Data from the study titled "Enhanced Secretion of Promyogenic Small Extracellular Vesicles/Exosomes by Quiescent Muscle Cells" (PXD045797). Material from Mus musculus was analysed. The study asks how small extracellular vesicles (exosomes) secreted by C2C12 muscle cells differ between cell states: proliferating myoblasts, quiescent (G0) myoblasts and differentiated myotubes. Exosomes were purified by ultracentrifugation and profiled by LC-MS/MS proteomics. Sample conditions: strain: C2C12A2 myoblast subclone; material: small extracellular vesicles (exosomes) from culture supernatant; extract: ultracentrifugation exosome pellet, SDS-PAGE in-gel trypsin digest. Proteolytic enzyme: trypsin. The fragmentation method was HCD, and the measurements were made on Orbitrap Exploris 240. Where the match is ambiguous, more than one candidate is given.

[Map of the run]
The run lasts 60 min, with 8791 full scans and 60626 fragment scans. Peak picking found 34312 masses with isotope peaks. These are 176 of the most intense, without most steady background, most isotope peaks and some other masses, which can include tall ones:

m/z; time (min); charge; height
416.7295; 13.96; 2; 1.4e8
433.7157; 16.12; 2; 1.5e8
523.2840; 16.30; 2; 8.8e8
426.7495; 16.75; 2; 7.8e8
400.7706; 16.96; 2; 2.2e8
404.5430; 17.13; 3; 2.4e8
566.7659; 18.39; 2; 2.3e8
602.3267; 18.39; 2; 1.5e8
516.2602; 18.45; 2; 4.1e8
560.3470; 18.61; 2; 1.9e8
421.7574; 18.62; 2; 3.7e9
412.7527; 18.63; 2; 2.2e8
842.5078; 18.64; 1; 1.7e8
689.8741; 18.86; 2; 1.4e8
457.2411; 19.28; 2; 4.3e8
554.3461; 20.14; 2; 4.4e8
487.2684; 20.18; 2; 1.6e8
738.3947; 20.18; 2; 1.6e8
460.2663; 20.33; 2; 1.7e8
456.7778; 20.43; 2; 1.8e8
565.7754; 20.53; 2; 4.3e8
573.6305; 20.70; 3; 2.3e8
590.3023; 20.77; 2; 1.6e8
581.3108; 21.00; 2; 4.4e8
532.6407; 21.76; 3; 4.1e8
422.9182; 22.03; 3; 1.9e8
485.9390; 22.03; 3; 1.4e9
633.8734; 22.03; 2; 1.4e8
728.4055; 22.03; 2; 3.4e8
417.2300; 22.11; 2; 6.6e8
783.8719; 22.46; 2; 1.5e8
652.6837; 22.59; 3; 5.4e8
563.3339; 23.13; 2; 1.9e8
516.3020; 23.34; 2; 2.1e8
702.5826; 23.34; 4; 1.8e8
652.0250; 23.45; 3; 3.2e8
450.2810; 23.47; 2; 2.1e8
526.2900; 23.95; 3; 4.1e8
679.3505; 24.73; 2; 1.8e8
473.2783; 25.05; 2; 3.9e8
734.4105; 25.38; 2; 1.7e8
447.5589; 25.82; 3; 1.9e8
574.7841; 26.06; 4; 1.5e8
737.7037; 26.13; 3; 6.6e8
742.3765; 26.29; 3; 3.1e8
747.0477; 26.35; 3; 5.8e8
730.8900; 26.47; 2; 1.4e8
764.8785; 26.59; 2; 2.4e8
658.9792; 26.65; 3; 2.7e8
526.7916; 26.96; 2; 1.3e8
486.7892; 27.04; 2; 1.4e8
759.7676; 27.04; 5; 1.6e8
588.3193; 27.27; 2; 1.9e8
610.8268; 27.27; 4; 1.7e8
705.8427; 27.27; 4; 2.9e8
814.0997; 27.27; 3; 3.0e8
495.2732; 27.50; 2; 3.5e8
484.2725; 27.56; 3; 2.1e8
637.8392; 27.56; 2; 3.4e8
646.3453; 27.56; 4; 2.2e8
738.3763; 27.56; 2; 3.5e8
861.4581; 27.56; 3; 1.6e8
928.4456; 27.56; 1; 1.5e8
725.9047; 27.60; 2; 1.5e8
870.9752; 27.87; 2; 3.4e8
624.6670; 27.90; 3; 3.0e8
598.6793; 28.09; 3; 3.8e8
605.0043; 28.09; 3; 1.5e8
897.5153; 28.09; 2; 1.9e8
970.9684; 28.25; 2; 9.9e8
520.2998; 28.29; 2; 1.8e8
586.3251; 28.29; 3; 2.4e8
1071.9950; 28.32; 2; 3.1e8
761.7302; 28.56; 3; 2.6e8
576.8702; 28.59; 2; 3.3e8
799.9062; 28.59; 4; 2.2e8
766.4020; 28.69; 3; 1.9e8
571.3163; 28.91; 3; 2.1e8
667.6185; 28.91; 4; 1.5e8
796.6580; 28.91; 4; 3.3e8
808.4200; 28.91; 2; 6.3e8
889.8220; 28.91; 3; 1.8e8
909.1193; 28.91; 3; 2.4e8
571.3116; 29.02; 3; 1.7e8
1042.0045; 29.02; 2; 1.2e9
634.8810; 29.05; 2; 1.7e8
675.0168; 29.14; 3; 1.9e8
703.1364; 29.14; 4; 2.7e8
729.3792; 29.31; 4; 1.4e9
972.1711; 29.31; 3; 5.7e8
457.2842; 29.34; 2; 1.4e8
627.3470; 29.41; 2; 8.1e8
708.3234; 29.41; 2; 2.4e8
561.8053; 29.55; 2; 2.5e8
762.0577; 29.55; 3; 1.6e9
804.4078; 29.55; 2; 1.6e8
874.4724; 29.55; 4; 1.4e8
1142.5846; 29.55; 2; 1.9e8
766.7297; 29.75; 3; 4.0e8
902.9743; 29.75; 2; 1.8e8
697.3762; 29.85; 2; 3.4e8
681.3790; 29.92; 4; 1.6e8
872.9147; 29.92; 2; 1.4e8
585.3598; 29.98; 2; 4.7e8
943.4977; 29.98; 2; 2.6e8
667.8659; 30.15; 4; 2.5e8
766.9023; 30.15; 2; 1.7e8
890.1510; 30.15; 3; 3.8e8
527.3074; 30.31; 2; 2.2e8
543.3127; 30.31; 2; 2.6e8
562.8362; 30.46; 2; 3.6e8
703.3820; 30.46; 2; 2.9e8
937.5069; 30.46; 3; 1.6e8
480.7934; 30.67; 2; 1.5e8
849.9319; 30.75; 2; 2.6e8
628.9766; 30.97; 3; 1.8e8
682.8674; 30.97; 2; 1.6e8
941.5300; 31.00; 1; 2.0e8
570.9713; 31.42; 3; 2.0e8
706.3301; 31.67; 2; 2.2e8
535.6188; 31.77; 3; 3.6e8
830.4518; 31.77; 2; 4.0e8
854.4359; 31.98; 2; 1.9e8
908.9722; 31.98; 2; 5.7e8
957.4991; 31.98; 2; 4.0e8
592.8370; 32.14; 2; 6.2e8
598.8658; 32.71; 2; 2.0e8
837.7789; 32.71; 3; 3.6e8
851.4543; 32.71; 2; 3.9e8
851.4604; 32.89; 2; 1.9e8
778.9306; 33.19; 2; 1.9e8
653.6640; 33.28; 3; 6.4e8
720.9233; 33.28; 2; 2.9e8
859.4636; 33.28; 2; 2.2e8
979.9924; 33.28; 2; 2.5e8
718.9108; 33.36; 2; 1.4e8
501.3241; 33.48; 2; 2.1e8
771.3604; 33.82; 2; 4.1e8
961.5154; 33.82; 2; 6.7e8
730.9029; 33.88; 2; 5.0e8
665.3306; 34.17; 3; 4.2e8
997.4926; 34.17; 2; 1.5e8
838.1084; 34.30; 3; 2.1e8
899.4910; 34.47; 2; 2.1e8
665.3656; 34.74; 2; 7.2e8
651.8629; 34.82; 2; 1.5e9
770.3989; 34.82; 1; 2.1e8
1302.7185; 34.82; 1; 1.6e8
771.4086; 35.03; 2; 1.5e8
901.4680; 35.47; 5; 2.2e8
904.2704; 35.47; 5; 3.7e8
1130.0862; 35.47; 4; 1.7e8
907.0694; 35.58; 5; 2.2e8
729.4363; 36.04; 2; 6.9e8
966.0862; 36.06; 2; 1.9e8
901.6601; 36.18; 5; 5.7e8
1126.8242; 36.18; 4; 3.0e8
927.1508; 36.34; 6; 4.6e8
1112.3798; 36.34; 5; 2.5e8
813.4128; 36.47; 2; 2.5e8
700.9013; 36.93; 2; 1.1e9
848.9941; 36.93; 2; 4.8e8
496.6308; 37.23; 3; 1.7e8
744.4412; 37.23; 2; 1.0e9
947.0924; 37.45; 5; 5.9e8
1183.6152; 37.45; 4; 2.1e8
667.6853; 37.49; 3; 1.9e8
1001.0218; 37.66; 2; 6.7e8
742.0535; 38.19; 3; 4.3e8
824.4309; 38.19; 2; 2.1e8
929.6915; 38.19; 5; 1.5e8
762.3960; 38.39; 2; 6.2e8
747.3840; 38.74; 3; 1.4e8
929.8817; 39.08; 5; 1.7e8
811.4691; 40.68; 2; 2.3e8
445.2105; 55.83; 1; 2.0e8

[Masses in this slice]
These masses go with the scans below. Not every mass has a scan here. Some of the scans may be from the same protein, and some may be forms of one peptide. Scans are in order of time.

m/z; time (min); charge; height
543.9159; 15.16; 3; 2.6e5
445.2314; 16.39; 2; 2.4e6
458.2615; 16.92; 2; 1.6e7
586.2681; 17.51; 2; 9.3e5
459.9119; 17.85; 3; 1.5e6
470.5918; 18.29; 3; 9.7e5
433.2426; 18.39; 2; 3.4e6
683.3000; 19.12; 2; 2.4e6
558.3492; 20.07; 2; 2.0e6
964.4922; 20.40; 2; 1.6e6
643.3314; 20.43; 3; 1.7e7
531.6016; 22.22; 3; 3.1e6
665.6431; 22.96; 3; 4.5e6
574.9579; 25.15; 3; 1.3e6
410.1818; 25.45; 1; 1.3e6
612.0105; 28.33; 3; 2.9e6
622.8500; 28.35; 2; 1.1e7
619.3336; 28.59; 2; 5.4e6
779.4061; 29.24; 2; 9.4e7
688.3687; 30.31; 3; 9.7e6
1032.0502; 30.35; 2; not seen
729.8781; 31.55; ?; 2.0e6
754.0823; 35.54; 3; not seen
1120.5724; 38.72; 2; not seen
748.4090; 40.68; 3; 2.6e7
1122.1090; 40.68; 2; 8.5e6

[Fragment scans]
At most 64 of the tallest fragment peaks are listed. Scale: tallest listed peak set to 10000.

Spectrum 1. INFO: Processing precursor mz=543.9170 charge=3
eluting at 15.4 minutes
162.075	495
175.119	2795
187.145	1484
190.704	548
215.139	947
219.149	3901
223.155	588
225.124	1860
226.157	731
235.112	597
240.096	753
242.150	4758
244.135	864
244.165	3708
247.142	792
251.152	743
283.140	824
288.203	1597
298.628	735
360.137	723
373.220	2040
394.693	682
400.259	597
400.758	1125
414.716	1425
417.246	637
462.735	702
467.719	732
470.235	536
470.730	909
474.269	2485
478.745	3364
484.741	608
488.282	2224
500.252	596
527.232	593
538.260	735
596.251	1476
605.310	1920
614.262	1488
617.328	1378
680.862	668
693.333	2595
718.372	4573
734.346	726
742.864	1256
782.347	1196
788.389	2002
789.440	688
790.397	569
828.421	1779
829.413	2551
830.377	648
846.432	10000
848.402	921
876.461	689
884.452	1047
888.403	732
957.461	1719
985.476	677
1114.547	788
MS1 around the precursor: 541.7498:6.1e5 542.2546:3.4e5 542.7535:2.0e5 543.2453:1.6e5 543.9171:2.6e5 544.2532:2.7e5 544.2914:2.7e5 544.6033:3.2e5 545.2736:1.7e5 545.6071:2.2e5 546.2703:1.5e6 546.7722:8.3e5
Assignments:
m/z 175.12: y1 +R
m/z 373.22: y3 +PT
m/z 474.27: y4 +T
m/z 605.31: y5 +M
m/z 734.35: y6 +E
m/z 848.40: y7 +N
m/z 251.15: b2 +HL
m/z 527.23: b4 +M(+15.99)E
m/z 614.26: b5 +S
m/z 782.35: b7 +PA
m/z 830.38: y7-18
m/z 596.25: b5-18
m/z 298.63: b5-18^2
m/z 223.16: a2
m/z 283.14: int(PAN)
Leading candidate: HLM(+15.99)ESPANEMTPTR
Confidence in the match: firm
Source protein: Cytosol aminopeptidase (Lap3, Q9CPY7)

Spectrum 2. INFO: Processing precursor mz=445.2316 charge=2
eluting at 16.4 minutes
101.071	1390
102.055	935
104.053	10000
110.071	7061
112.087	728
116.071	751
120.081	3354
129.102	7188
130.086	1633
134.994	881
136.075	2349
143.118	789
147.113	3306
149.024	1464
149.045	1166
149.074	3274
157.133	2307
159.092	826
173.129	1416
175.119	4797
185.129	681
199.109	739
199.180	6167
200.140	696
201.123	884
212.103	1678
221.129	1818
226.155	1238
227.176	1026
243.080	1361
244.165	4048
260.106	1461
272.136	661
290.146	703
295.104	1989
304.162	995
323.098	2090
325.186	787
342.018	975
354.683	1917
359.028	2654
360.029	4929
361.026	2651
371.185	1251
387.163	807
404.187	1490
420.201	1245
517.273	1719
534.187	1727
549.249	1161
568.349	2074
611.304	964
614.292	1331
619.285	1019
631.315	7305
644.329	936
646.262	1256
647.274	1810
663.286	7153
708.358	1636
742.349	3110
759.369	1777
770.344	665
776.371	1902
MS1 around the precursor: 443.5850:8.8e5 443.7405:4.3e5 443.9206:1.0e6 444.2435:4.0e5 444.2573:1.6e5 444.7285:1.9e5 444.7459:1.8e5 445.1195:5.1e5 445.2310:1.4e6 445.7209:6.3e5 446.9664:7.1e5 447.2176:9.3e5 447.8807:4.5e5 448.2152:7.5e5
Assignments:
m/z 175.12: y1 +R
m/z 420.20: y3 +MN
m/z 549.25: y4 +E
m/z 663.29: y5 +N
m/z 776.37: y6 +L
m/z 227.18: b2 +LL
m/z 272.14: y2-17
m/z 646.26: y5-17
m/z 199.18: a2
m/z 102.06: imm E
m/z 104.05: imm M
m/z 112.09: imm R-17
Leading candidate: LLNEMNR
Confidence in the match: good
Source protein: Dipeptidase 1 (Dpep1, P31428)

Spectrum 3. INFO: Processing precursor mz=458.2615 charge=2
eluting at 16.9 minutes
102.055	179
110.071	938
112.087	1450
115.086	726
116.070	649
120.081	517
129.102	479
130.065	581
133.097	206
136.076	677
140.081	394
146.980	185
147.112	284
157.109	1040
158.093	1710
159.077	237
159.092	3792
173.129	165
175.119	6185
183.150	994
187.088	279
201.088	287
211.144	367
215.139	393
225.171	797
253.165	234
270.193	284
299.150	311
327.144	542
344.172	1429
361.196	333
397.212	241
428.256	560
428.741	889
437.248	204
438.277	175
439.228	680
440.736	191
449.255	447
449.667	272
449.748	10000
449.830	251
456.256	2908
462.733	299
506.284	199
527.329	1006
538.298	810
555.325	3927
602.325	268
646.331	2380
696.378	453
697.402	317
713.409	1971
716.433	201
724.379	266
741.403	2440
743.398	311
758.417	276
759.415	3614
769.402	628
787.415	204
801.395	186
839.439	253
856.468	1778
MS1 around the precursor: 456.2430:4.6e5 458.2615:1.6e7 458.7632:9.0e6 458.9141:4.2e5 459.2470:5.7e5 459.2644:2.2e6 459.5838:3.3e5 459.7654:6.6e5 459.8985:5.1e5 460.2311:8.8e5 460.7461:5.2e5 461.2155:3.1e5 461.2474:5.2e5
Assignments:
m/z 175.12: y1 +R
m/z 361.20: y2 +W
m/z 646.33: y5 +GEV
m/z 759.42: y6 +L
m/z 270.19: b2 +RL
m/z 456.26: b4 +GE
m/z 555.33: b5 +V
m/z 741.40: b6 +W
m/z 157.11: y1-18
m/z 158.09: y1-17
m/z 344.17: y2-17
m/z 253.17: b2-17
m/z 439.23: b4-17
m/z 538.30: b5-17
m/z 724.38: b6-17
m/z 527.33: a5
m/z 713.41: a6
m/z 449.26: precursor-18^2
m/z 449.75: precursor-17^2
m/z 102.06: imm E
m/z 112.09: imm R-17
m/z 159.09: imm W
Leading candidate: RLGEVWR
Confidence in the match: firm
Source protein: Nestin (Nes, Q6P5H2)

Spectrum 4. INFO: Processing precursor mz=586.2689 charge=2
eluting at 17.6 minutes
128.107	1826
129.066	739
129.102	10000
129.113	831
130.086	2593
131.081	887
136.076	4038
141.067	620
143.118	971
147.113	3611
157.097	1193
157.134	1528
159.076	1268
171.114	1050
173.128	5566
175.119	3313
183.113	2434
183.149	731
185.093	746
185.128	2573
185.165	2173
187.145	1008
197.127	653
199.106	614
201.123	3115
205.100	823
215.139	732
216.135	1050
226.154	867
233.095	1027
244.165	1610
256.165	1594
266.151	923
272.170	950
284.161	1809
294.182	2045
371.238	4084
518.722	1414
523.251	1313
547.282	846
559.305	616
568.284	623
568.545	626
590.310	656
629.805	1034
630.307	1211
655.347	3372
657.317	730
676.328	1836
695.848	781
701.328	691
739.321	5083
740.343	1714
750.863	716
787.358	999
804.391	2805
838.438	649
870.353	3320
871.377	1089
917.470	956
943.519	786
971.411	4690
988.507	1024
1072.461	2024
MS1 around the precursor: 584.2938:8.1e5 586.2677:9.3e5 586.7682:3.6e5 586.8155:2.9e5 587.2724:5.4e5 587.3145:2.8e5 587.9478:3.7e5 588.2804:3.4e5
Assignments:
m/z 147.11: y1 +K
m/z 294.18: y2 +F
m/z 523.25: y4 +ND
m/z 739.32: y6 +SE
m/z 971.41: y8 +TM
m/z 1072.46: y9 +T
m/z 201.12: b2 +VT
m/z 129.10: y1-18
m/z 130.09: y1-17
m/z 183.11: b2-18
m/z 284.16: b3-18
m/z 173.13: a2
Leading candidate: VTTMSENDFK
Confidence in the match: firm
Source protein: Junctional adhesion molecule B (Jam2, Q9JI59)
Probable second peptide in the scan: LAAIQESGVER/2 at m/z 586.82, with y1 175.12, b2 185.13, b3 256.17, y5 547.28, y6 676.33, y8 917.47, y9 988.51

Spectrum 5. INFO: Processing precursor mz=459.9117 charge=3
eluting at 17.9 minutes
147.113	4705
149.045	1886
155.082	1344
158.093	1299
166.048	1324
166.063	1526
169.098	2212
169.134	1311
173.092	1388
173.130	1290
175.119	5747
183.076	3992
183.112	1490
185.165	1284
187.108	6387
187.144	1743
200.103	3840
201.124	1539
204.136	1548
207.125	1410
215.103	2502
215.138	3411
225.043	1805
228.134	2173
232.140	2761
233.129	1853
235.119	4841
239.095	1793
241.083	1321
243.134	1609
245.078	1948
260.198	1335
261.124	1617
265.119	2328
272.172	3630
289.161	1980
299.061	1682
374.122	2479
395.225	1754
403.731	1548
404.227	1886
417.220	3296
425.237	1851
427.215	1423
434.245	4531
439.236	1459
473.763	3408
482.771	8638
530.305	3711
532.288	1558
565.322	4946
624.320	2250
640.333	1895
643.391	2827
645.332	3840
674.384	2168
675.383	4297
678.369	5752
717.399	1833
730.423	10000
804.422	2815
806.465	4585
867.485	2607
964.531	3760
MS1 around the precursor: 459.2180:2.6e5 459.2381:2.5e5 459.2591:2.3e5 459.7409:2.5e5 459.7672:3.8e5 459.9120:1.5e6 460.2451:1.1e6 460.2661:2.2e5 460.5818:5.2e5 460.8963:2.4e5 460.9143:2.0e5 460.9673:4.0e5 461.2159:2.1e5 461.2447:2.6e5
Assignments:
m/z 175.12: y1 +R
m/z 232.14: y2 +G
m/z 289.16: y3 +G
m/z 417.22: y4 +Q
m/z 530.31: y5 +L
m/z 643.39: y6 +L
m/z 730.42: y7 +S
m/z 867.49: y8 +H
m/z 434.25: y8^2
m/z 964.53: y9 +P
m/z 482.77: y9^2
m/z 200.10: b2 +AQ
m/z 158.09: y1-17
m/z 425.24: y8-18^2
m/z 473.76: y9-18^2
m/z 645.33: y12-17^2
m/z 183.08: b2-17
Leading candidate: AQDVPHSLLQGGR
Confidence in the match: firm
Source protein: Nestin (Nes, Q6P5H2)

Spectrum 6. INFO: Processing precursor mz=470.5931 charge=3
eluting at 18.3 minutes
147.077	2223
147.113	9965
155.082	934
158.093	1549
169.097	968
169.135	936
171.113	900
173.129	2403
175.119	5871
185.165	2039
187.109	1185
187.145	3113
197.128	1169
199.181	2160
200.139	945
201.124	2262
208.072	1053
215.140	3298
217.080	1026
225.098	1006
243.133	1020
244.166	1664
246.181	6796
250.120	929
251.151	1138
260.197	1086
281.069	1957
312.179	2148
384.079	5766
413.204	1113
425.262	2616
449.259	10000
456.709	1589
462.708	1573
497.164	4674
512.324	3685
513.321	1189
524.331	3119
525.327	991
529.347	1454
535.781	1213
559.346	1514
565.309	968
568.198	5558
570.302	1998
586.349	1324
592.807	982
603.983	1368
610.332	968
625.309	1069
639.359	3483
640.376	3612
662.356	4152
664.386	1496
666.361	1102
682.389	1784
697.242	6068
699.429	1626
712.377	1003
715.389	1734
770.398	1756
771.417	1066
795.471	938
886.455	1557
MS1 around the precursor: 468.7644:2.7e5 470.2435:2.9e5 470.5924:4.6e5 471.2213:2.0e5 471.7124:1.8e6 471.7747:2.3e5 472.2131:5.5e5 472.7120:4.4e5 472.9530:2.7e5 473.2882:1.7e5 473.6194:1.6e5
Assignments:
m/z 175.12: y1 +R
m/z 312.18: y2 +H
m/z 425.26: y3 +I
m/z 524.33: y4 +V
m/z 639.36: y5 +D
m/z 770.40: y6 +M
m/z 512.32: b4
m/z 640.38: b5 +Q
m/z 771.42: b6 +M
m/z 886.46: b7 +D
m/z 158.09: y1-17
Leading candidate: RILEQMDVIHR
Confidence in the match: firm
Source protein: Dipeptidase 1 (Dpep1, P31428)

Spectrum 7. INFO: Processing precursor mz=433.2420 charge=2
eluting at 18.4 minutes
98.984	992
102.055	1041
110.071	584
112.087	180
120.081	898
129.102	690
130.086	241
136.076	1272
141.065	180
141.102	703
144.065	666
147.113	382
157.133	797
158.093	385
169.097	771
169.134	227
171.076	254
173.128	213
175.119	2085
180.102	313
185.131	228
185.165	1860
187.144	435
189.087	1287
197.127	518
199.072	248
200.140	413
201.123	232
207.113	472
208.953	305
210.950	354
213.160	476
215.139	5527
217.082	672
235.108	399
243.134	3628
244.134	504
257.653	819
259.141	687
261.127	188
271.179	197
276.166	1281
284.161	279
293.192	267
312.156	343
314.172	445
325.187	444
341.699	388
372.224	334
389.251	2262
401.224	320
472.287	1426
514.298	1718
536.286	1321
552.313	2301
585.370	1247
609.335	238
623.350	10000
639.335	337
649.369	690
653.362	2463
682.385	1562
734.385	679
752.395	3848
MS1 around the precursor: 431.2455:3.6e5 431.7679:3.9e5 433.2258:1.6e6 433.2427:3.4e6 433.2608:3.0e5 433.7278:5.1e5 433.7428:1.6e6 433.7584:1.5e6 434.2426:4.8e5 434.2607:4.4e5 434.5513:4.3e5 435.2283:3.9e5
Assignments:
m/z 175.12: y1 +R
m/z 276.17: y2 +T
m/z 389.25: y3 +L
m/z 552.31: y4 +Y
m/z 623.35: y5 +A
m/z 752.40: y6 +E
m/z 243.13: b2 +LE
m/z 314.17: b3 +A
m/z 158.09: y1-17
m/z 259.14: y2-17
m/z 372.22: y3-17
m/z 734.39: y6-18
m/z 215.14: a2
m/z 207.11: int(AY-28)
m/z 235.11: int(AY)
m/z 102.06: imm E
m/z 112.09: imm R-17
m/z 136.08: imm Y
Leading candidate: LEAYLTR
Confidence in the match: firm
Source protein: Nestin (Nes, Q6P5H2)

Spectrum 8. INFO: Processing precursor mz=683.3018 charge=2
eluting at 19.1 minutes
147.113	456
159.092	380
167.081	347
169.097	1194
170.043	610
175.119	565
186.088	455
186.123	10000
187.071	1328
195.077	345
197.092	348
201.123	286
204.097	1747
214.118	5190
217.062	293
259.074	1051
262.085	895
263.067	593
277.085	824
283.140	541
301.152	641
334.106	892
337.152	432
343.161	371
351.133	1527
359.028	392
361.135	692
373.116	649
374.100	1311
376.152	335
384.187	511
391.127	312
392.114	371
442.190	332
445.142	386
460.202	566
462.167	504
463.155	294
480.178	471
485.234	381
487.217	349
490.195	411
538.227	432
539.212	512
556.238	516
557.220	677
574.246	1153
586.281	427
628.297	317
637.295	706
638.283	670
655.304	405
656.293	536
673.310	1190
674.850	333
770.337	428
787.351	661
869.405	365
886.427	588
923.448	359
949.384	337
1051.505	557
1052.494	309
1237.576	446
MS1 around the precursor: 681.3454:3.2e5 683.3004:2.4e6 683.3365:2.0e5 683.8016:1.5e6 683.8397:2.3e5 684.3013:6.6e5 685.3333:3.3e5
Assignments:
m/z 204.10: y2 +NA
m/z 351.13: y3 +M(+15.99)
m/z 480.18: y4 +E
m/z 214.12: b2 +NV
m/z 301.15: b3 +S
m/z 574.25: b6 +TGD
m/z 673.31: b7 +V
m/z 787.35: b8 +N
m/z 886.43: b9 +V
m/z 186.09: y2-18
m/z 187.07: y2-17
m/z 334.11: y3-17
m/z 462.17: y4-18
m/z 463.16: y4-17
m/z 197.09: b2-17
m/z 283.14: b3-18
m/z 384.19: b4-18
m/z 442.19: b5-17
m/z 556.24: b6-18
m/z 557.22: b6-17
m/z 655.30: b7-18
m/z 656.29: b7-17
m/z 770.34: b8-17
m/z 869.41: b9-17
m/z 186.12: a2
m/z 259.07: int(EM(+15.99)-18)
m/z 262.09: int(M(+15.99)N)
m/z 277.09: int(EM(+15.99))
m/z 343.16: int(NVE)
m/z 361.14: int(STGD)
m/z 373.12: int(EM(+15.99)N-18)
m/z 376.15: int(VEM(+15.99))
m/z 391.13: int(EM(+15.99)N)
m/z 490.20: int(NVEM(+15.99))
Leading candidate: NVSTGDVNVEM(+15.99)NA
Confidence in the match: firm
Source protein: Keratin, type I cytoskeletal 10 (KRT10, P13645, Homo sapiens) (or a close relative), a common contaminant

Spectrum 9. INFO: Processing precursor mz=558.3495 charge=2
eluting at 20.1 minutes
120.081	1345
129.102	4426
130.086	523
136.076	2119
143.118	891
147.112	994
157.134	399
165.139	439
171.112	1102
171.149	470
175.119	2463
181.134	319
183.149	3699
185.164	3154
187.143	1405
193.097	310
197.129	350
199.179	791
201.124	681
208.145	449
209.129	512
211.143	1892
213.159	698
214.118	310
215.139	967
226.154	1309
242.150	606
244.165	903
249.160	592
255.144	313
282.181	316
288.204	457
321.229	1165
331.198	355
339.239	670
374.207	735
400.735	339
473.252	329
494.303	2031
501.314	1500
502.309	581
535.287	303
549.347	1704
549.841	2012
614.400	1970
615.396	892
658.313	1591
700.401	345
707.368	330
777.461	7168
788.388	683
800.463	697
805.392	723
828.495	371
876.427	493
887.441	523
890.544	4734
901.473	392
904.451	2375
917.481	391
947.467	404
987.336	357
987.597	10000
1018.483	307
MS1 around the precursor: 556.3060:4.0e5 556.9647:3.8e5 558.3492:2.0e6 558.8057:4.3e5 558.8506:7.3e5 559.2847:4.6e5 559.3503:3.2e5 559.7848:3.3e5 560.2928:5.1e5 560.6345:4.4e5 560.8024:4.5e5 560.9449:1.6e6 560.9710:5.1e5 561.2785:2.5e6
Assignments:
m/z 175.12: y1 +R
m/z 288.20: y2 +I
m/z 501.31: y4 +NV
m/z 614.40: y5 +I
m/z 777.46: y6 +Y
m/z 890.54: y7 +I
m/z 987.60: y8 +P
m/z 494.30: y8^2
m/z 226.15: b2 +KP
m/z 339.24: b3 +I
m/z 828.50: b7
m/z 208.15: b2-18
m/z 209.13: b2-17
m/z 321.23: b3-18
m/z 549.35: precursor-18^2
m/z 549.84: precursor-17^2
m/z 183.15: int(PI-28)
m/z 185.16: int(VI-28)
m/z 211.14: int(PI)
m/z 213.16: int(VI)
m/z 214.12: int(NV)
m/z 374.21: int(PIY)
m/z 700.40: int(PIYINV)
m/z 136.08: imm Y
Leading candidate: KPIYINVIR
Confidence in the match: firm
Source protein: Heparan sulfate 2-O-sulfotransferase 1 (Hs2st1, Q8R3H7)

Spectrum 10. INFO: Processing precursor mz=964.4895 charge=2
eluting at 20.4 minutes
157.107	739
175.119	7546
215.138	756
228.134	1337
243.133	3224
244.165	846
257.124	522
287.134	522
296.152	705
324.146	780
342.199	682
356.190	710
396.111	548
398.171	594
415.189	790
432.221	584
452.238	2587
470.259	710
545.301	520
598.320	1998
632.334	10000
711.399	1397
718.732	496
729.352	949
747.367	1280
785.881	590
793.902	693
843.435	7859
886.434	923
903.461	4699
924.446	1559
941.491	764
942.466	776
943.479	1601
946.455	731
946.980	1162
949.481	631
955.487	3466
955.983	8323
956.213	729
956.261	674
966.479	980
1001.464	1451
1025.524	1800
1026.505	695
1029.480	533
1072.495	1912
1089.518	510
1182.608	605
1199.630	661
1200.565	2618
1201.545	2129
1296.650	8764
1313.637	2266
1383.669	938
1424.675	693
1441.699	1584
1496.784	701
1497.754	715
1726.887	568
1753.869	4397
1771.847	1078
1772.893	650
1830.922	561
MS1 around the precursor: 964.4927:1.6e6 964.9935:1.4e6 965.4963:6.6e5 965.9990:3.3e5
Assignments:
m/z 175.12: y1 +R
m/z 432.22: y3 +QE
m/z 545.30: y4 +L
m/z 632.33: y5 +S
m/z 747.37: y6 +D
m/z 903.46: y7 +R
m/z 1089.52: y9 +AD
m/z 793.90: y13^2
m/z 843.44: y14^2 +V
m/z 243.13: b2 +LE
m/z 342.20: b3 +V
m/z 470.26: b4 +Q
m/z 598.32: b5 +Q
m/z 711.40: b6 +L
m/z 1025.52: b9 +QAD
m/z 1296.65: b11 +RD
m/z 1383.67: b12 +S
m/z 1496.78: b13 +L
m/z 1753.87: b15 +QE
m/z 157.11: y1-18
m/z 287.13: y2-17
m/z 415.19: y3-17
m/z 729.35: y6-18
m/z 886.43: y7-17
m/z 1001.46: y8-17
m/z 1072.50: y9-17
m/z 1200.57: y10-17
m/z 1313.64: y11-17
m/z 1441.70: y12-17
m/z 215.14: a2
m/z 955.49: precursor-18^2
m/z 955.98: precursor-17^2
m/z 228.13: int(VQ)
m/z 257.12: int(QQ)
m/z 356.19: int(VQQ)
Leading candidate: LEVQQLQADRDSLQER
Confidence in the match: good
Source protein: Nestin (Nes, Q6P5H2)

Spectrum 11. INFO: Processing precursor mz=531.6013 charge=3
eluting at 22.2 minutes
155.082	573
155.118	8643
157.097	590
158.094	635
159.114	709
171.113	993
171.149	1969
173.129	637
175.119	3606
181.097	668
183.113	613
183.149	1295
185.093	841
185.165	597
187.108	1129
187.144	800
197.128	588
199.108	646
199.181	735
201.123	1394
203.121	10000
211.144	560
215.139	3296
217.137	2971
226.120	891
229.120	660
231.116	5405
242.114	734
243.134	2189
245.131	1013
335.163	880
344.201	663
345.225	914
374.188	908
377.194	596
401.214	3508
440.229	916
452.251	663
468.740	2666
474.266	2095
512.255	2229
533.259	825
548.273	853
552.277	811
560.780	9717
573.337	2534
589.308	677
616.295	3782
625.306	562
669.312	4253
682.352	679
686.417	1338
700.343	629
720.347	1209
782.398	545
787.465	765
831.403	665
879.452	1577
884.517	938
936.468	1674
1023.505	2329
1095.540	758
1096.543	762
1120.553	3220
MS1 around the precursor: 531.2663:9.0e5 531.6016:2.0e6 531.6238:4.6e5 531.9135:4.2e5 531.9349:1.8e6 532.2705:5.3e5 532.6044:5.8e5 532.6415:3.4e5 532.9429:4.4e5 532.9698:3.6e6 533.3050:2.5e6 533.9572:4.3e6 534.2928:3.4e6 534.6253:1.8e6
Assignments:
m/z 175.12: y1 +R
m/z 401.21: y3 +PE
m/z 669.31: y5 +HM
m/z 335.16: y5^2
m/z 782.40: y6 +I
m/z 879.45: y7 +P
m/z 440.23: y7^2
m/z 936.47: y8 +G
m/z 468.74: y8^2
m/z 1023.51: y9 +S
m/z 512.26: y9^2
m/z 1120.55: y10 +P
m/z 560.78: y10^2
m/z 625.31: y11^2 +E
m/z 231.12: b2 +VM
m/z 344.20: b3 +I
m/z 158.09: y1-17
m/z 616.30: y11-18^2
m/z 203.12: a2
m/z 155.08: int(GP)
m/z 157.10: int(PS-28)
m/z 183.15: int(PI-28)
m/z 185.09: int(PS)
m/z 211.14: int(PI)
m/z 215.14: int(IE-28)
m/z 217.14: int(MI-28)
m/z 242.11: int(PSG)
m/z 243.13: int(IE)
m/z 245.13: int(MI)
m/z 452.25: int(PSGPI)
m/z 589.31: int(PSGPIH)
Leading candidate: VMIEPSGPIHMPER
Confidence in the match: firm
Source protein: Nephronectin (Npnt, Q91V88)

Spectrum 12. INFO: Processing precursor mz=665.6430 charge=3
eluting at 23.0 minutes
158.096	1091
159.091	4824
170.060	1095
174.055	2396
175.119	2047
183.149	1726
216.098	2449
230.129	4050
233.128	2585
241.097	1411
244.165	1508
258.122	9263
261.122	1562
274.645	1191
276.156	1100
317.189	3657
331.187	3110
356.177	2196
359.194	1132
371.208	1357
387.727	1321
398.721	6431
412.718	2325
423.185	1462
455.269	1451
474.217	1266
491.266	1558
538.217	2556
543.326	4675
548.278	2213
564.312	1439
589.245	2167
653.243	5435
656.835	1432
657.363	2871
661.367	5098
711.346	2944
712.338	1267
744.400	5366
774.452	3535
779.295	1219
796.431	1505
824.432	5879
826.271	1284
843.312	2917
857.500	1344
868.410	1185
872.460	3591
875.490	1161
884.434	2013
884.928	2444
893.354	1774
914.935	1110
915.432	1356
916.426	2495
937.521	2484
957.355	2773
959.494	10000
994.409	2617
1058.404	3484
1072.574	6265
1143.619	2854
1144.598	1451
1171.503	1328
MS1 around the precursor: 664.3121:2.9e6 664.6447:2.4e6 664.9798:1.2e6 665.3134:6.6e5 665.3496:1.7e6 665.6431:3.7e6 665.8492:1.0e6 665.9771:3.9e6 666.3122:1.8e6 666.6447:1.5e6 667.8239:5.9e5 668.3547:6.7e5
Assignments:
m/z 175.12: y1 +R
m/z 491.27: y4 +QST
m/z 711.35: y6 +GY
m/z 356.18: y6^2
m/z 824.43: y7 +I
m/z 412.72: y7^2
m/z 1171.50: b9
Leading candidate: M(+15.99)DIEAYFERIGYQSTR
Confidence in the match: fair
Source protein: Arylamine N-acetyltransferase 2 (Nat2, P50295), if the peptide is right
Probable second peptide in the scan: WALSQSNPSALR/2 at m/z 665.35, with b3 371.21, y5 543.33, y7 744.40, y8 872.46, b8 884.43, y9 959.49, y10 1072.57, y11 1143.62

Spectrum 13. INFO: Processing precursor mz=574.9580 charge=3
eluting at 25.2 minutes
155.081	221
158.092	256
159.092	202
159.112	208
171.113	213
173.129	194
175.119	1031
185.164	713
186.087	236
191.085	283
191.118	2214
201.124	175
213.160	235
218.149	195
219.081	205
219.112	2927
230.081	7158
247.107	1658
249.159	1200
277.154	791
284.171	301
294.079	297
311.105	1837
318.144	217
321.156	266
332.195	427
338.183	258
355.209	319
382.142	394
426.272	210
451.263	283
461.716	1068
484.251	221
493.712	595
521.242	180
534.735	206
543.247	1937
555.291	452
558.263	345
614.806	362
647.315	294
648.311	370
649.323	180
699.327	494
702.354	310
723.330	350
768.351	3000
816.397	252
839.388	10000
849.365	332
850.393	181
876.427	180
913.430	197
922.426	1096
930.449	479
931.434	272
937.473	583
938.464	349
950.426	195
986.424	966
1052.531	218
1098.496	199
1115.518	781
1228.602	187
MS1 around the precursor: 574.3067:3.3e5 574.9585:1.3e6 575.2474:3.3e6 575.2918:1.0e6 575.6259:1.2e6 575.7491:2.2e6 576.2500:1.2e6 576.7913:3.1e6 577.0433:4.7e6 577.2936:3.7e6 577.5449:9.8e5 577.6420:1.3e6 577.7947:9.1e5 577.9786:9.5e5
Assignments:
m/z 284.17: y2 +HK
m/z 355.21: y3 +A
m/z 484.25: y4 +E
m/z 555.29: y5 +A
m/z 702.35: y6 +F
m/z 816.40: y7 +N
m/z 1115.52: y10 +GQN
m/z 558.26: y10^2
m/z 1228.60: y11 +L
m/z 614.81: y11^2
m/z 219.11: b2 +AF
m/z 332.20: b3 +L
m/z 338.18: y3-17
m/z 521.24: y9-17^2
m/z 1098.50: y10-17
m/z 191.12: a2
Leading candidate: AFLYLGQNNFAEAHK
Confidence in the match: firm
Source protein: Trafficking protein particle complex subunit 12 (Trappc12, Q8K2L8)

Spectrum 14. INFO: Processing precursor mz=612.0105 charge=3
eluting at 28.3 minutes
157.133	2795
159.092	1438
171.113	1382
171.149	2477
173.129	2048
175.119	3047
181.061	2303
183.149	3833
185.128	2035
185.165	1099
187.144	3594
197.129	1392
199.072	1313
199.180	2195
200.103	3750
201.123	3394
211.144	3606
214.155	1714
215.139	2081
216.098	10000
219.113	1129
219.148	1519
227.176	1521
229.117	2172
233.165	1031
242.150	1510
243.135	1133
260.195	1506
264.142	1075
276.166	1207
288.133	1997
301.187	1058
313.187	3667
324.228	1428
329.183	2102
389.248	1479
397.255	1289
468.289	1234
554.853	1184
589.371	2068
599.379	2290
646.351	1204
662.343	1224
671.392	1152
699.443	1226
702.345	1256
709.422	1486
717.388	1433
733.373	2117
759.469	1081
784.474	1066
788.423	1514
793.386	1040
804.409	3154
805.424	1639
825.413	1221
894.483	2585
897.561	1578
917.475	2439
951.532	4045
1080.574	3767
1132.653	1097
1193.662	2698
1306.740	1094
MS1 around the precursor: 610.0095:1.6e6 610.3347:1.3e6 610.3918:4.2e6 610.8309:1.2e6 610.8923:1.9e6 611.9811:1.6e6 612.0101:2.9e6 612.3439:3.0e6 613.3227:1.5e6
Assignments:
m/z 260.20: y2 +LK
m/z 397.26: y3 +H
m/z 468.29: y4 +A
m/z 709.42: y6 +QL
m/z 951.53: y9 +GGQ
m/z 1080.57: y10 +E
m/z 1193.66: y11 +L
m/z 1306.74: y12 +I
m/z 216.10: b2 +SQ
m/z 329.18: b3 +I
m/z 199.07: b2-17
m/z 301.19: a3
m/z 313.19: int(QIA)
Leading candidate: SQIAQILEGGQQLAHLK
Confidence in the match: firm
Source protein: Nestin (Nes, Q6P5H2)

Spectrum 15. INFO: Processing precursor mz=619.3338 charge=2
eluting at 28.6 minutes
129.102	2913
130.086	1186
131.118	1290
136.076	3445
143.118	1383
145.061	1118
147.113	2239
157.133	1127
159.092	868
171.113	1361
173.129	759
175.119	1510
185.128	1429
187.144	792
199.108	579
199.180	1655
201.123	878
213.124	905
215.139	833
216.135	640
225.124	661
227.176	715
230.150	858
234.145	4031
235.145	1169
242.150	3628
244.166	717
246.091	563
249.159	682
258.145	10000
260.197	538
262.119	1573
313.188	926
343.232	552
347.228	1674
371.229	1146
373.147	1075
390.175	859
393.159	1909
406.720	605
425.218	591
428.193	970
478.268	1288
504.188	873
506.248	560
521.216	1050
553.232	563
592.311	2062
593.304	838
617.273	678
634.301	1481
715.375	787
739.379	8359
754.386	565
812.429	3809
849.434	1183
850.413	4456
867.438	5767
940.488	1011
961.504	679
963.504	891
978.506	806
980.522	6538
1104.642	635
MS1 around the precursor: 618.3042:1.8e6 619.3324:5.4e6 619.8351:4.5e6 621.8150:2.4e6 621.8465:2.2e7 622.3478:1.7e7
Assignments:
m/z 147.11: y1 +K
m/z 234.15: y2 +S
m/z 347.23: y3 +I
m/z 478.27: y4 +M
m/z 592.31: y5 +N
m/z 739.38: y6 +F
m/z 867.44: y7 +Q
m/z 980.52: y8 +L
m/z 145.06: b2 +SG
m/z 258.15: b3 +I
m/z 371.23: b4 +L
m/z 129.10: y1-18
m/z 130.09: y1-17
m/z 216.14: y2-18
m/z 849.43: y7-18
m/z 850.41: y7-17
m/z 425.22: y7-18^2
m/z 963.50: y8-17
m/z 230.15: a3
m/z 343.23: a4
m/z 143.12: int(GI-28)
m/z 171.11: int(GI)
m/z 173.13: int(IS-28)
m/z 199.18: int(IL-28)
m/z 201.12: int(IS)
m/z 227.18: int(IL)
m/z 242.15: int(LQ)
m/z 246.09: int(NM)
m/z 262.12: int(FN)
m/z 390.18: int(QFN)
m/z 393.16: int(FNM)
m/z 521.22: int(QFNM)
Leading candidate: SGILQFNMISK
Confidence in the match: firm
Source protein: Junctional adhesion molecule B (Jam2, Q9JI59)

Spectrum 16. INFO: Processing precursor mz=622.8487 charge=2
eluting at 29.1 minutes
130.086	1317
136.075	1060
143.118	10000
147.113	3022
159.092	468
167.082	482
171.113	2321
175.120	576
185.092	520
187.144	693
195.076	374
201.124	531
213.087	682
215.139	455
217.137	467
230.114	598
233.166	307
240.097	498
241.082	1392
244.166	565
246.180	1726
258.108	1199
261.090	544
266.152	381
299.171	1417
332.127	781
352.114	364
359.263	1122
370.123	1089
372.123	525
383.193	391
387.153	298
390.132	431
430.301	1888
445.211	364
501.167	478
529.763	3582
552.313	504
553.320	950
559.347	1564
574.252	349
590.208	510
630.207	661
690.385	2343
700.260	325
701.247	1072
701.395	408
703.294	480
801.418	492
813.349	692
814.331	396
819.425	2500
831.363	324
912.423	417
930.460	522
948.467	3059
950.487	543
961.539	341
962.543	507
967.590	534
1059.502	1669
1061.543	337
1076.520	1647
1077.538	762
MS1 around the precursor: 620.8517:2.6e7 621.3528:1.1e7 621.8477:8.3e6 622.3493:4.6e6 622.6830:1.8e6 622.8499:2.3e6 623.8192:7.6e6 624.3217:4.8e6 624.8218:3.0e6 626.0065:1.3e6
Assignments:
m/z 147.11: y1 +K
m/z 246.18: y2 +V
m/z 359.26: y3 +I
m/z 171.11: b2 +GL
m/z 299.17: b3 +Q
m/z 130.09: y1-17
m/z 143.12: a2
Leading candidate: GLQEFPVDIVK
Confidence in the match: speculative
Source protein: Leucine-rich repeat and death domain-containing protein 1 (Lrrd1, Q8C0R9), if the peptide is right

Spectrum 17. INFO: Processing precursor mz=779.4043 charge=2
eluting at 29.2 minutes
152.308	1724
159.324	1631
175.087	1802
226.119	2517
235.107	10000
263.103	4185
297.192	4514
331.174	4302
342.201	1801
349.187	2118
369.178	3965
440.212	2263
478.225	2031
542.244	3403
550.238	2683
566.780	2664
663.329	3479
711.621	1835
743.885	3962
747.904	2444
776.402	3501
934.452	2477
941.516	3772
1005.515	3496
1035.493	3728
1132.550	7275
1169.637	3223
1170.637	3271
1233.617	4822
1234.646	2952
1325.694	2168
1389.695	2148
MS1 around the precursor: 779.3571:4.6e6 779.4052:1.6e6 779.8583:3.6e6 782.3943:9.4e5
Assignments:
m/z 550.24: y4
m/z 663.33: y5 +L
m/z 776.40: y6 +L
m/z 1005.52: y8 +TQ
m/z 1233.62: y10 +DL
m/z 1389.70: y12 +GV
m/z 743.89: y13^2 +P
m/z 226.12: b3 +APG
m/z 440.21: b5 +VD
m/z 941.52: y8-64
m/z 369.18: int(PGVD)
Leading candidate: APGVDLTQLLNNM(+15.99)R
Confidence in the match: firm
Source protein: Keratin, type I cytoskeletal 10 (KRT10, P13645, Homo sapiens) (or a close relative), a common contaminant

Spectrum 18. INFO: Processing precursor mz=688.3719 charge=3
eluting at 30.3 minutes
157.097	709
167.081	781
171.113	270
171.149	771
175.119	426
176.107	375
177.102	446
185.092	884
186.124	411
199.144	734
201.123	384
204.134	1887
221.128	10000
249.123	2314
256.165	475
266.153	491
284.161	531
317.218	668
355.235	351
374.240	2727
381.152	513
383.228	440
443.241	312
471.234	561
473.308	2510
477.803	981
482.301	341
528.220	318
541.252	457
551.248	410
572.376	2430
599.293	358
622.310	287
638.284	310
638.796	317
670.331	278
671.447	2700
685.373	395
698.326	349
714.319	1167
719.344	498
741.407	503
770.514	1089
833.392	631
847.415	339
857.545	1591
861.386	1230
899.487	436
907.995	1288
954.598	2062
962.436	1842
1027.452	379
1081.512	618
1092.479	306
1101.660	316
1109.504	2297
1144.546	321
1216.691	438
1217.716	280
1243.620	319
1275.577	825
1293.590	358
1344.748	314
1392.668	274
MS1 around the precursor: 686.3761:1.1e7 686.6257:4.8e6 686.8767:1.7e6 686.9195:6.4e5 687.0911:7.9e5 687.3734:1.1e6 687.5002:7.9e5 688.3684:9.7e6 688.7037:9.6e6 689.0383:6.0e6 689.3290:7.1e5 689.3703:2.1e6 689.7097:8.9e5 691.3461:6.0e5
Assignments:
m/z 204.13: y2 +GK
m/z 317.22: y3 +L
m/z 374.24: y4 +G
m/z 473.31: y5 +V
m/z 572.38: y6 +V
m/z 671.45: y7 +V
m/z 770.51: y8 +V
m/z 857.55: y9 +S
m/z 954.60: y10 +P
m/z 477.80: y10^2
m/z 1101.66: y11 +F
m/z 1216.69: y12 +D
m/z 1344.75: y13 +Q
m/z 741.41: y14^2 +H
m/z 908.00: y17^2 +YGL
m/z 249.12: b2 +TF
m/z 719.34: b6
m/z 847.42: b7 +Q
m/z 962.44: b8 +D
m/z 1109.50: b9 +F
m/z 1293.59: b11 +PS
m/z 1392.67: b12 +V
m/z 186.12: y2-18
m/z 899.49: y17-17^2
m/z 1092.48: b9-17
m/z 1275.58: b11-18
m/z 221.13: a2
m/z 1081.51: a9
m/z 157.10: int(VG)
m/z 167.08: int(PS-18)
m/z 171.11: int(GL)
m/z 171.15: int(VV-28)
m/z 185.09: int(PS)
m/z 199.14: int(VV)
m/z 256.17: int(VVG)
m/z 284.16: int(PSV)
m/z 355.24: int(VVVG)
m/z 381.15: int(HQD)
m/z 383.23: int(PSVV)
m/z 471.23: int(YGLH)
m/z 528.22: int(HQDF)
Leading candidate: TFYGLHQDFPSVVVVGLGK
Confidence in the match: firm
Source protein: Cytosol aminopeptidase (Lap3, Q9CPY7)

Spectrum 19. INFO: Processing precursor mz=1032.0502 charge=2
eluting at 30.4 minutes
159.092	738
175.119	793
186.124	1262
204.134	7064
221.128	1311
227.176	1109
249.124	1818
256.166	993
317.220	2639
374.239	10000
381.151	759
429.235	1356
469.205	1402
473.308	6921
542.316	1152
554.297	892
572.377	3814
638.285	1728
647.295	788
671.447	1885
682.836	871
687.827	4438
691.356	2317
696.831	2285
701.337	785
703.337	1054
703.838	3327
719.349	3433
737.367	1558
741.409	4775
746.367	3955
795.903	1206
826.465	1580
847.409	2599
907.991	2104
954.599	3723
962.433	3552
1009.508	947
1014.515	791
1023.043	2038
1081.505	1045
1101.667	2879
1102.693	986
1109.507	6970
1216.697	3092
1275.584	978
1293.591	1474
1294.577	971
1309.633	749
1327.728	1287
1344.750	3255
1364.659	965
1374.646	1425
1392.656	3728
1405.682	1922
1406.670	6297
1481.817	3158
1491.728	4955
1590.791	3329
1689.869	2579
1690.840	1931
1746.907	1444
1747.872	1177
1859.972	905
Same neutral mass as scan 18, in a different charge state and at about the same time. The peaks in common include scan 18's y6, y7, y10, y11, y12, y13, y14^2 and y17^2.
Assignments:
m/z 204.13: y2 +GK
m/z 317.22: y3 +L
m/z 374.24: y4 +G
m/z 473.31: y5 +V
m/z 572.38: y6 +V
m/z 671.45: y7 +V
m/z 954.60: y10 +PSV
m/z 1101.67: y11 +F
m/z 1216.70: y12 +D
m/z 1344.75: y13 +Q
m/z 1481.82: y14 +H
m/z 741.41: y14^2
m/z 826.47: y16^2 +GL
m/z 907.99: y17^2 +Y
m/z 249.12: b2 +TF
m/z 469.21: b4 +YG
m/z 719.35: b6 +LH
m/z 847.41: b7 +Q
m/z 962.43: b8 +D
m/z 1109.51: b9 +F
m/z 1293.59: b11 +PS
m/z 647.30: b11^2
m/z 1392.66: b12 +V
m/z 696.83: b12^2
m/z 1491.73: b13 +V
m/z 746.37: b13^2
m/z 1590.79: b14 +V
m/z 795.90: b14^2
m/z 1689.87: b15 +V
m/z 1746.91: b16 +G
m/z 1859.97: b17 +L
m/z 186.12: y2-18
m/z 1327.73: y13-17
m/z 701.34: b6-18
m/z 1275.58: b11-18
m/z 638.29: b11-18^2
m/z 1374.65: b12-18
m/z 687.83: b12-18^2
m/z 737.37: b13-18^2
m/z 221.13: a2
m/z 691.36: a6
m/z 1081.51: a9
m/z 1364.66: a12
m/z 1023.04: precursor-18^2
m/z 256.17: int(VVG)
m/z 381.15: int(HQD)
Leading candidate: TFYGLHQDFPSVVVVGLGK
Confidence in the match: firm
Source protein: Cytosol aminopeptidase (Lap3, Q9CPY7)

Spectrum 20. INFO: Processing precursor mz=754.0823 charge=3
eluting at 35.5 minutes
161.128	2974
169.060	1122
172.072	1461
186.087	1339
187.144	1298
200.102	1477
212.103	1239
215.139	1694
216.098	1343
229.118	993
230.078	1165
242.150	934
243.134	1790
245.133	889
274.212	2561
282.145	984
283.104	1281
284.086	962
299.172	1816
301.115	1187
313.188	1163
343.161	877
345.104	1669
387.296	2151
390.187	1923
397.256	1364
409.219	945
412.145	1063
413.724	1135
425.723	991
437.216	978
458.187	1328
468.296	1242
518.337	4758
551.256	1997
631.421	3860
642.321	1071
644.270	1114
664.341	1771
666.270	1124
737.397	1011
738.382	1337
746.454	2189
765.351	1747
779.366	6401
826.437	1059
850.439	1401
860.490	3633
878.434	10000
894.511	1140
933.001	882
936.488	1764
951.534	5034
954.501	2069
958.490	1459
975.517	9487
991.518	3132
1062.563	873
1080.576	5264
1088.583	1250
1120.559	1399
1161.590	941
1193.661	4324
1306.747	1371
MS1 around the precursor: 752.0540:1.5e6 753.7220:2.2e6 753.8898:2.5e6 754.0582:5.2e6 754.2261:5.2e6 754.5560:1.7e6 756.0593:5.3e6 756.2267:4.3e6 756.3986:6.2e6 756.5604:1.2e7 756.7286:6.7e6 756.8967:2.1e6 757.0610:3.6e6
Compared with scan 14, this peptide measures about 426.22 Da heavier. Shared peaks include that scan's y3, y4, y9, y10, y11 and y12. Moved by the same mass: scan 14's b2 to 642.32 (b6 here).
Assignments:
m/z 397.26: y3 +HLK
m/z 468.30: y4 +A
m/z 894.51: y8
m/z 951.53: y9 +G
m/z 1080.58: y10 +E
m/z 1193.66: y11 +L
m/z 1306.75: y12 +I
m/z 186.09: b2 +QG
m/z 299.17: b3 +L
m/z 642.32: b6 +QSQ
m/z 826.44: b8 +IA
m/z 954.50: b9 +Q
m/z 1062.56: y10-18
m/z 169.06: b2-17
m/z 282.15: b3-17
m/z 409.22: b4-18
m/z 737.40: b7-18
m/z 738.38: b7-17
m/z 936.49: b9-18
m/z 313.19: int(QIA)
Leading candidate: QGLQSQIAQILEGGQQLAHLK
Confidence in the match: firm
Source protein: Nestin (Nes, Q6P5H2)

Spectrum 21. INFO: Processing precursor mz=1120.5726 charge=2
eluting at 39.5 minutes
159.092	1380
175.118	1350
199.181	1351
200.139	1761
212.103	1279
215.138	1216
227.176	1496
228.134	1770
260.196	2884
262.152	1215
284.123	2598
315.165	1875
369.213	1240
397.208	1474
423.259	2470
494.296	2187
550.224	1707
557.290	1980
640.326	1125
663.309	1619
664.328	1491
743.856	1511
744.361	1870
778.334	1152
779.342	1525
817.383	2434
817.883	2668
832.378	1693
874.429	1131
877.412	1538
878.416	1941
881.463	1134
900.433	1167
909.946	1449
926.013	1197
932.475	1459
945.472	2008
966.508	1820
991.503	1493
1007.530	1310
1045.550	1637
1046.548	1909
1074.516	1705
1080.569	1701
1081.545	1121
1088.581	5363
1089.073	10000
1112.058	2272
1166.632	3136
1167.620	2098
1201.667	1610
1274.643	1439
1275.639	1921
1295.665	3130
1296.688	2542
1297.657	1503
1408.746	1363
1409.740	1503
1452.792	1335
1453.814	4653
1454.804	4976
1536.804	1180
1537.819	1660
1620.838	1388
Assignments:
m/z 260.20: y2 +LK
m/z 423.26: y3 +Y
m/z 494.30: y4 +A
m/z 966.51: y8
m/z 1166.63: y10 +SL
m/z 1295.67: y11 +E
m/z 1408.75: y12 +I
m/z 1536.80: y13 +Q
m/z 200.14: b2 +KA
m/z 315.17: b3 +D
m/z 557.29: b5 +LE
m/z 832.38: b7 +M(+15.99)Q
m/z 945.47: b8 +I
m/z 1074.52: b9 +E
m/z 1274.64: b11 +SL
m/z 817.38: b14^2 +TEE
m/z 640.33: b6-64
m/z 743.86: b13-18^2
m/z 744.36: b13-17^2
m/z 900.43: b16-18^2
m/z 1112.06: precursor-17^2
m/z 817.88: b14^2 iso1
m/z 1275.64: b11 iso1
m/z 1409.74: y12 iso1
m/z 1537.82: y13 iso1
Leading candidate: KADLEM(+15.99)QIESLTEELAYLK
Confidence in the match: firm
Source protein: Keratin, type I cytoskeletal 10 (KRT10, P13645, Homo sapiens) (or a close relative), a common contaminant

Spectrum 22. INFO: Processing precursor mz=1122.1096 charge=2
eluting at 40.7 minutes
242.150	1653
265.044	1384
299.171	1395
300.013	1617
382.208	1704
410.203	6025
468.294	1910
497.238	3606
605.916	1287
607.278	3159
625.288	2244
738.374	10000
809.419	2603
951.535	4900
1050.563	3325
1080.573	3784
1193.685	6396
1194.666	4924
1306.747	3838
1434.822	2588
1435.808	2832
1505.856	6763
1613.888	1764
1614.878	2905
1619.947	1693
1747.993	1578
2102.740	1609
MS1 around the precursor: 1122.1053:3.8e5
Against scan 20, this peptide measures about 17.02 Da lighter. Recurring here: scan 20's y4, y9, y10, y11 and y12. Moved by the same mass: scan 20's b6 to 625.29, b8 to 809.42.
Assignments:
m/z 468.29: y4
m/z 951.54: y9
m/z 1080.57: y10 +E
m/z 1193.69: y11 +L
m/z 1306.75: y12 +I
m/z 1434.82: y13 +Q
m/z 1505.86: y14 +A
m/z 410.20: b4
m/z 497.24: b5 +S
m/z 625.29: b6 +Q
m/z 738.37: b7 +I
m/z 809.42: b8 +A
m/z 1050.56: b10 +QI
m/z 607.28: b6-18
m/z 382.21: a4
m/z 242.15: int(LQ)
m/z 299.17: int(GLQ)
Leading candidate: (-17.03)-QGLQSQIAQILEGGQQLAHLK
Confidence in the match: firm
Source protein: Nestin (Nes, Q6P5H2)

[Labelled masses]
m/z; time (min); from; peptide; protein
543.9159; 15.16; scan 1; HLM(+15.99)ESPANEMTPTR; Lap3
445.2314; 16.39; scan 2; LLNEMNR; Dpep1
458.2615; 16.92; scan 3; RLGEVWR; Nes
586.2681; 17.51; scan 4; VTTMSENDFK; Jam2
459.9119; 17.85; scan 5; AQDVPHSLLQGGR; Nes
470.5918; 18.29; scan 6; RILEQMDVIHR; Dpep1
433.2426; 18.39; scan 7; LEAYLTR; Nes
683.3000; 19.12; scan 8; NVSTGDVNVEM(+15.99)NA; KRT10 of Homo sapiens (or a close relative), a contaminant
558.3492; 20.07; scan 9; KPIYINVIR; Hs2st1
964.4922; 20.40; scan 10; LEVQQLQADRDSLQER; Nes
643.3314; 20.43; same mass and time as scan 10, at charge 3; LEVQQLQADRDSLQER; Nes
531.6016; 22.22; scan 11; VMIEPSGPIHMPER; Npnt
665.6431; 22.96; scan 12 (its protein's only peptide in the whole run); M(+15.99)DIEAYFERIGYQSTR (uncertain); Nat2, if the peptide is right (rests on one peptide)
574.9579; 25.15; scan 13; AFLYLGQNNFAEAHK; Trappc12
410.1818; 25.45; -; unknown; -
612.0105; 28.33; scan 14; SQIAQILEGGQQLAHLK; Nes
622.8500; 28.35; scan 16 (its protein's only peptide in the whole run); GLQEFPVDIVK (only a guess); Lrrd1, if the peptide is right (rests on one peptide)
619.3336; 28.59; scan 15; SGILQFNMISK; Jam2
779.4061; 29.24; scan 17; APGVDLTQLLNNM(+15.99)R; KRT10 of Homo sapiens (or a close relative), a contaminant
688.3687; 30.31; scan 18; TFYGLHQDFPSVVVVGLGK; Lap3
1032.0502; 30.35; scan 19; TFYGLHQDFPSVVVVGLGK; Lap3
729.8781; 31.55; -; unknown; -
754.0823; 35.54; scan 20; QGLQSQIAQILEGGQQLAHLK; Nes
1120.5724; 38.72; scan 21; KADLEM(+15.99)QIESLTEELAYLK; KRT10 of Homo sapiens (or a close relative), a contaminant
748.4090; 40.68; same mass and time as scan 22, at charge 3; (-17.03)-QGLQSQIAQILEGGQQLAHLK; Nes
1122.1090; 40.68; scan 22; (-17.03)-QGLQSQIAQILEGGQQLAHLK; Nes

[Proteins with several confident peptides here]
- Scans 1, 18 and 19: 2 peptides of Cytosol aminopeptidase (Lap3, Q9CPY7). These scans cover residues 85-103 and 201-214 of its 519 residues.
- Scans 2 and 6: 2 peptides of Dipeptidase 1 (Dpep1, P31428). These scans cover residues 97-107 and 199-205 of its 410 residues.
- Scans 3, 5, 7, 10, 14, 20 and 22: 6 peptides of Nestin (Nes, Q6P5H2). These scans cover residues 19-25, 182-188, 224-239, 273-293 and 407-419 of its 1864 residues.
- Scans 4 and 15: 2 peptides of Junctional adhesion molecule B (Jam2, Q9JI59). These scans cover residues 196-206 and 282-291 of its 298 residues.
- Scans 8, 17 and 21: 3 peptides of Keratin, type I cytoskeletal 10 (KRT10, P13645, Homo sapiens), a common contaminant. These scans cover residues 266-284 and 296-322 of its 584 residues.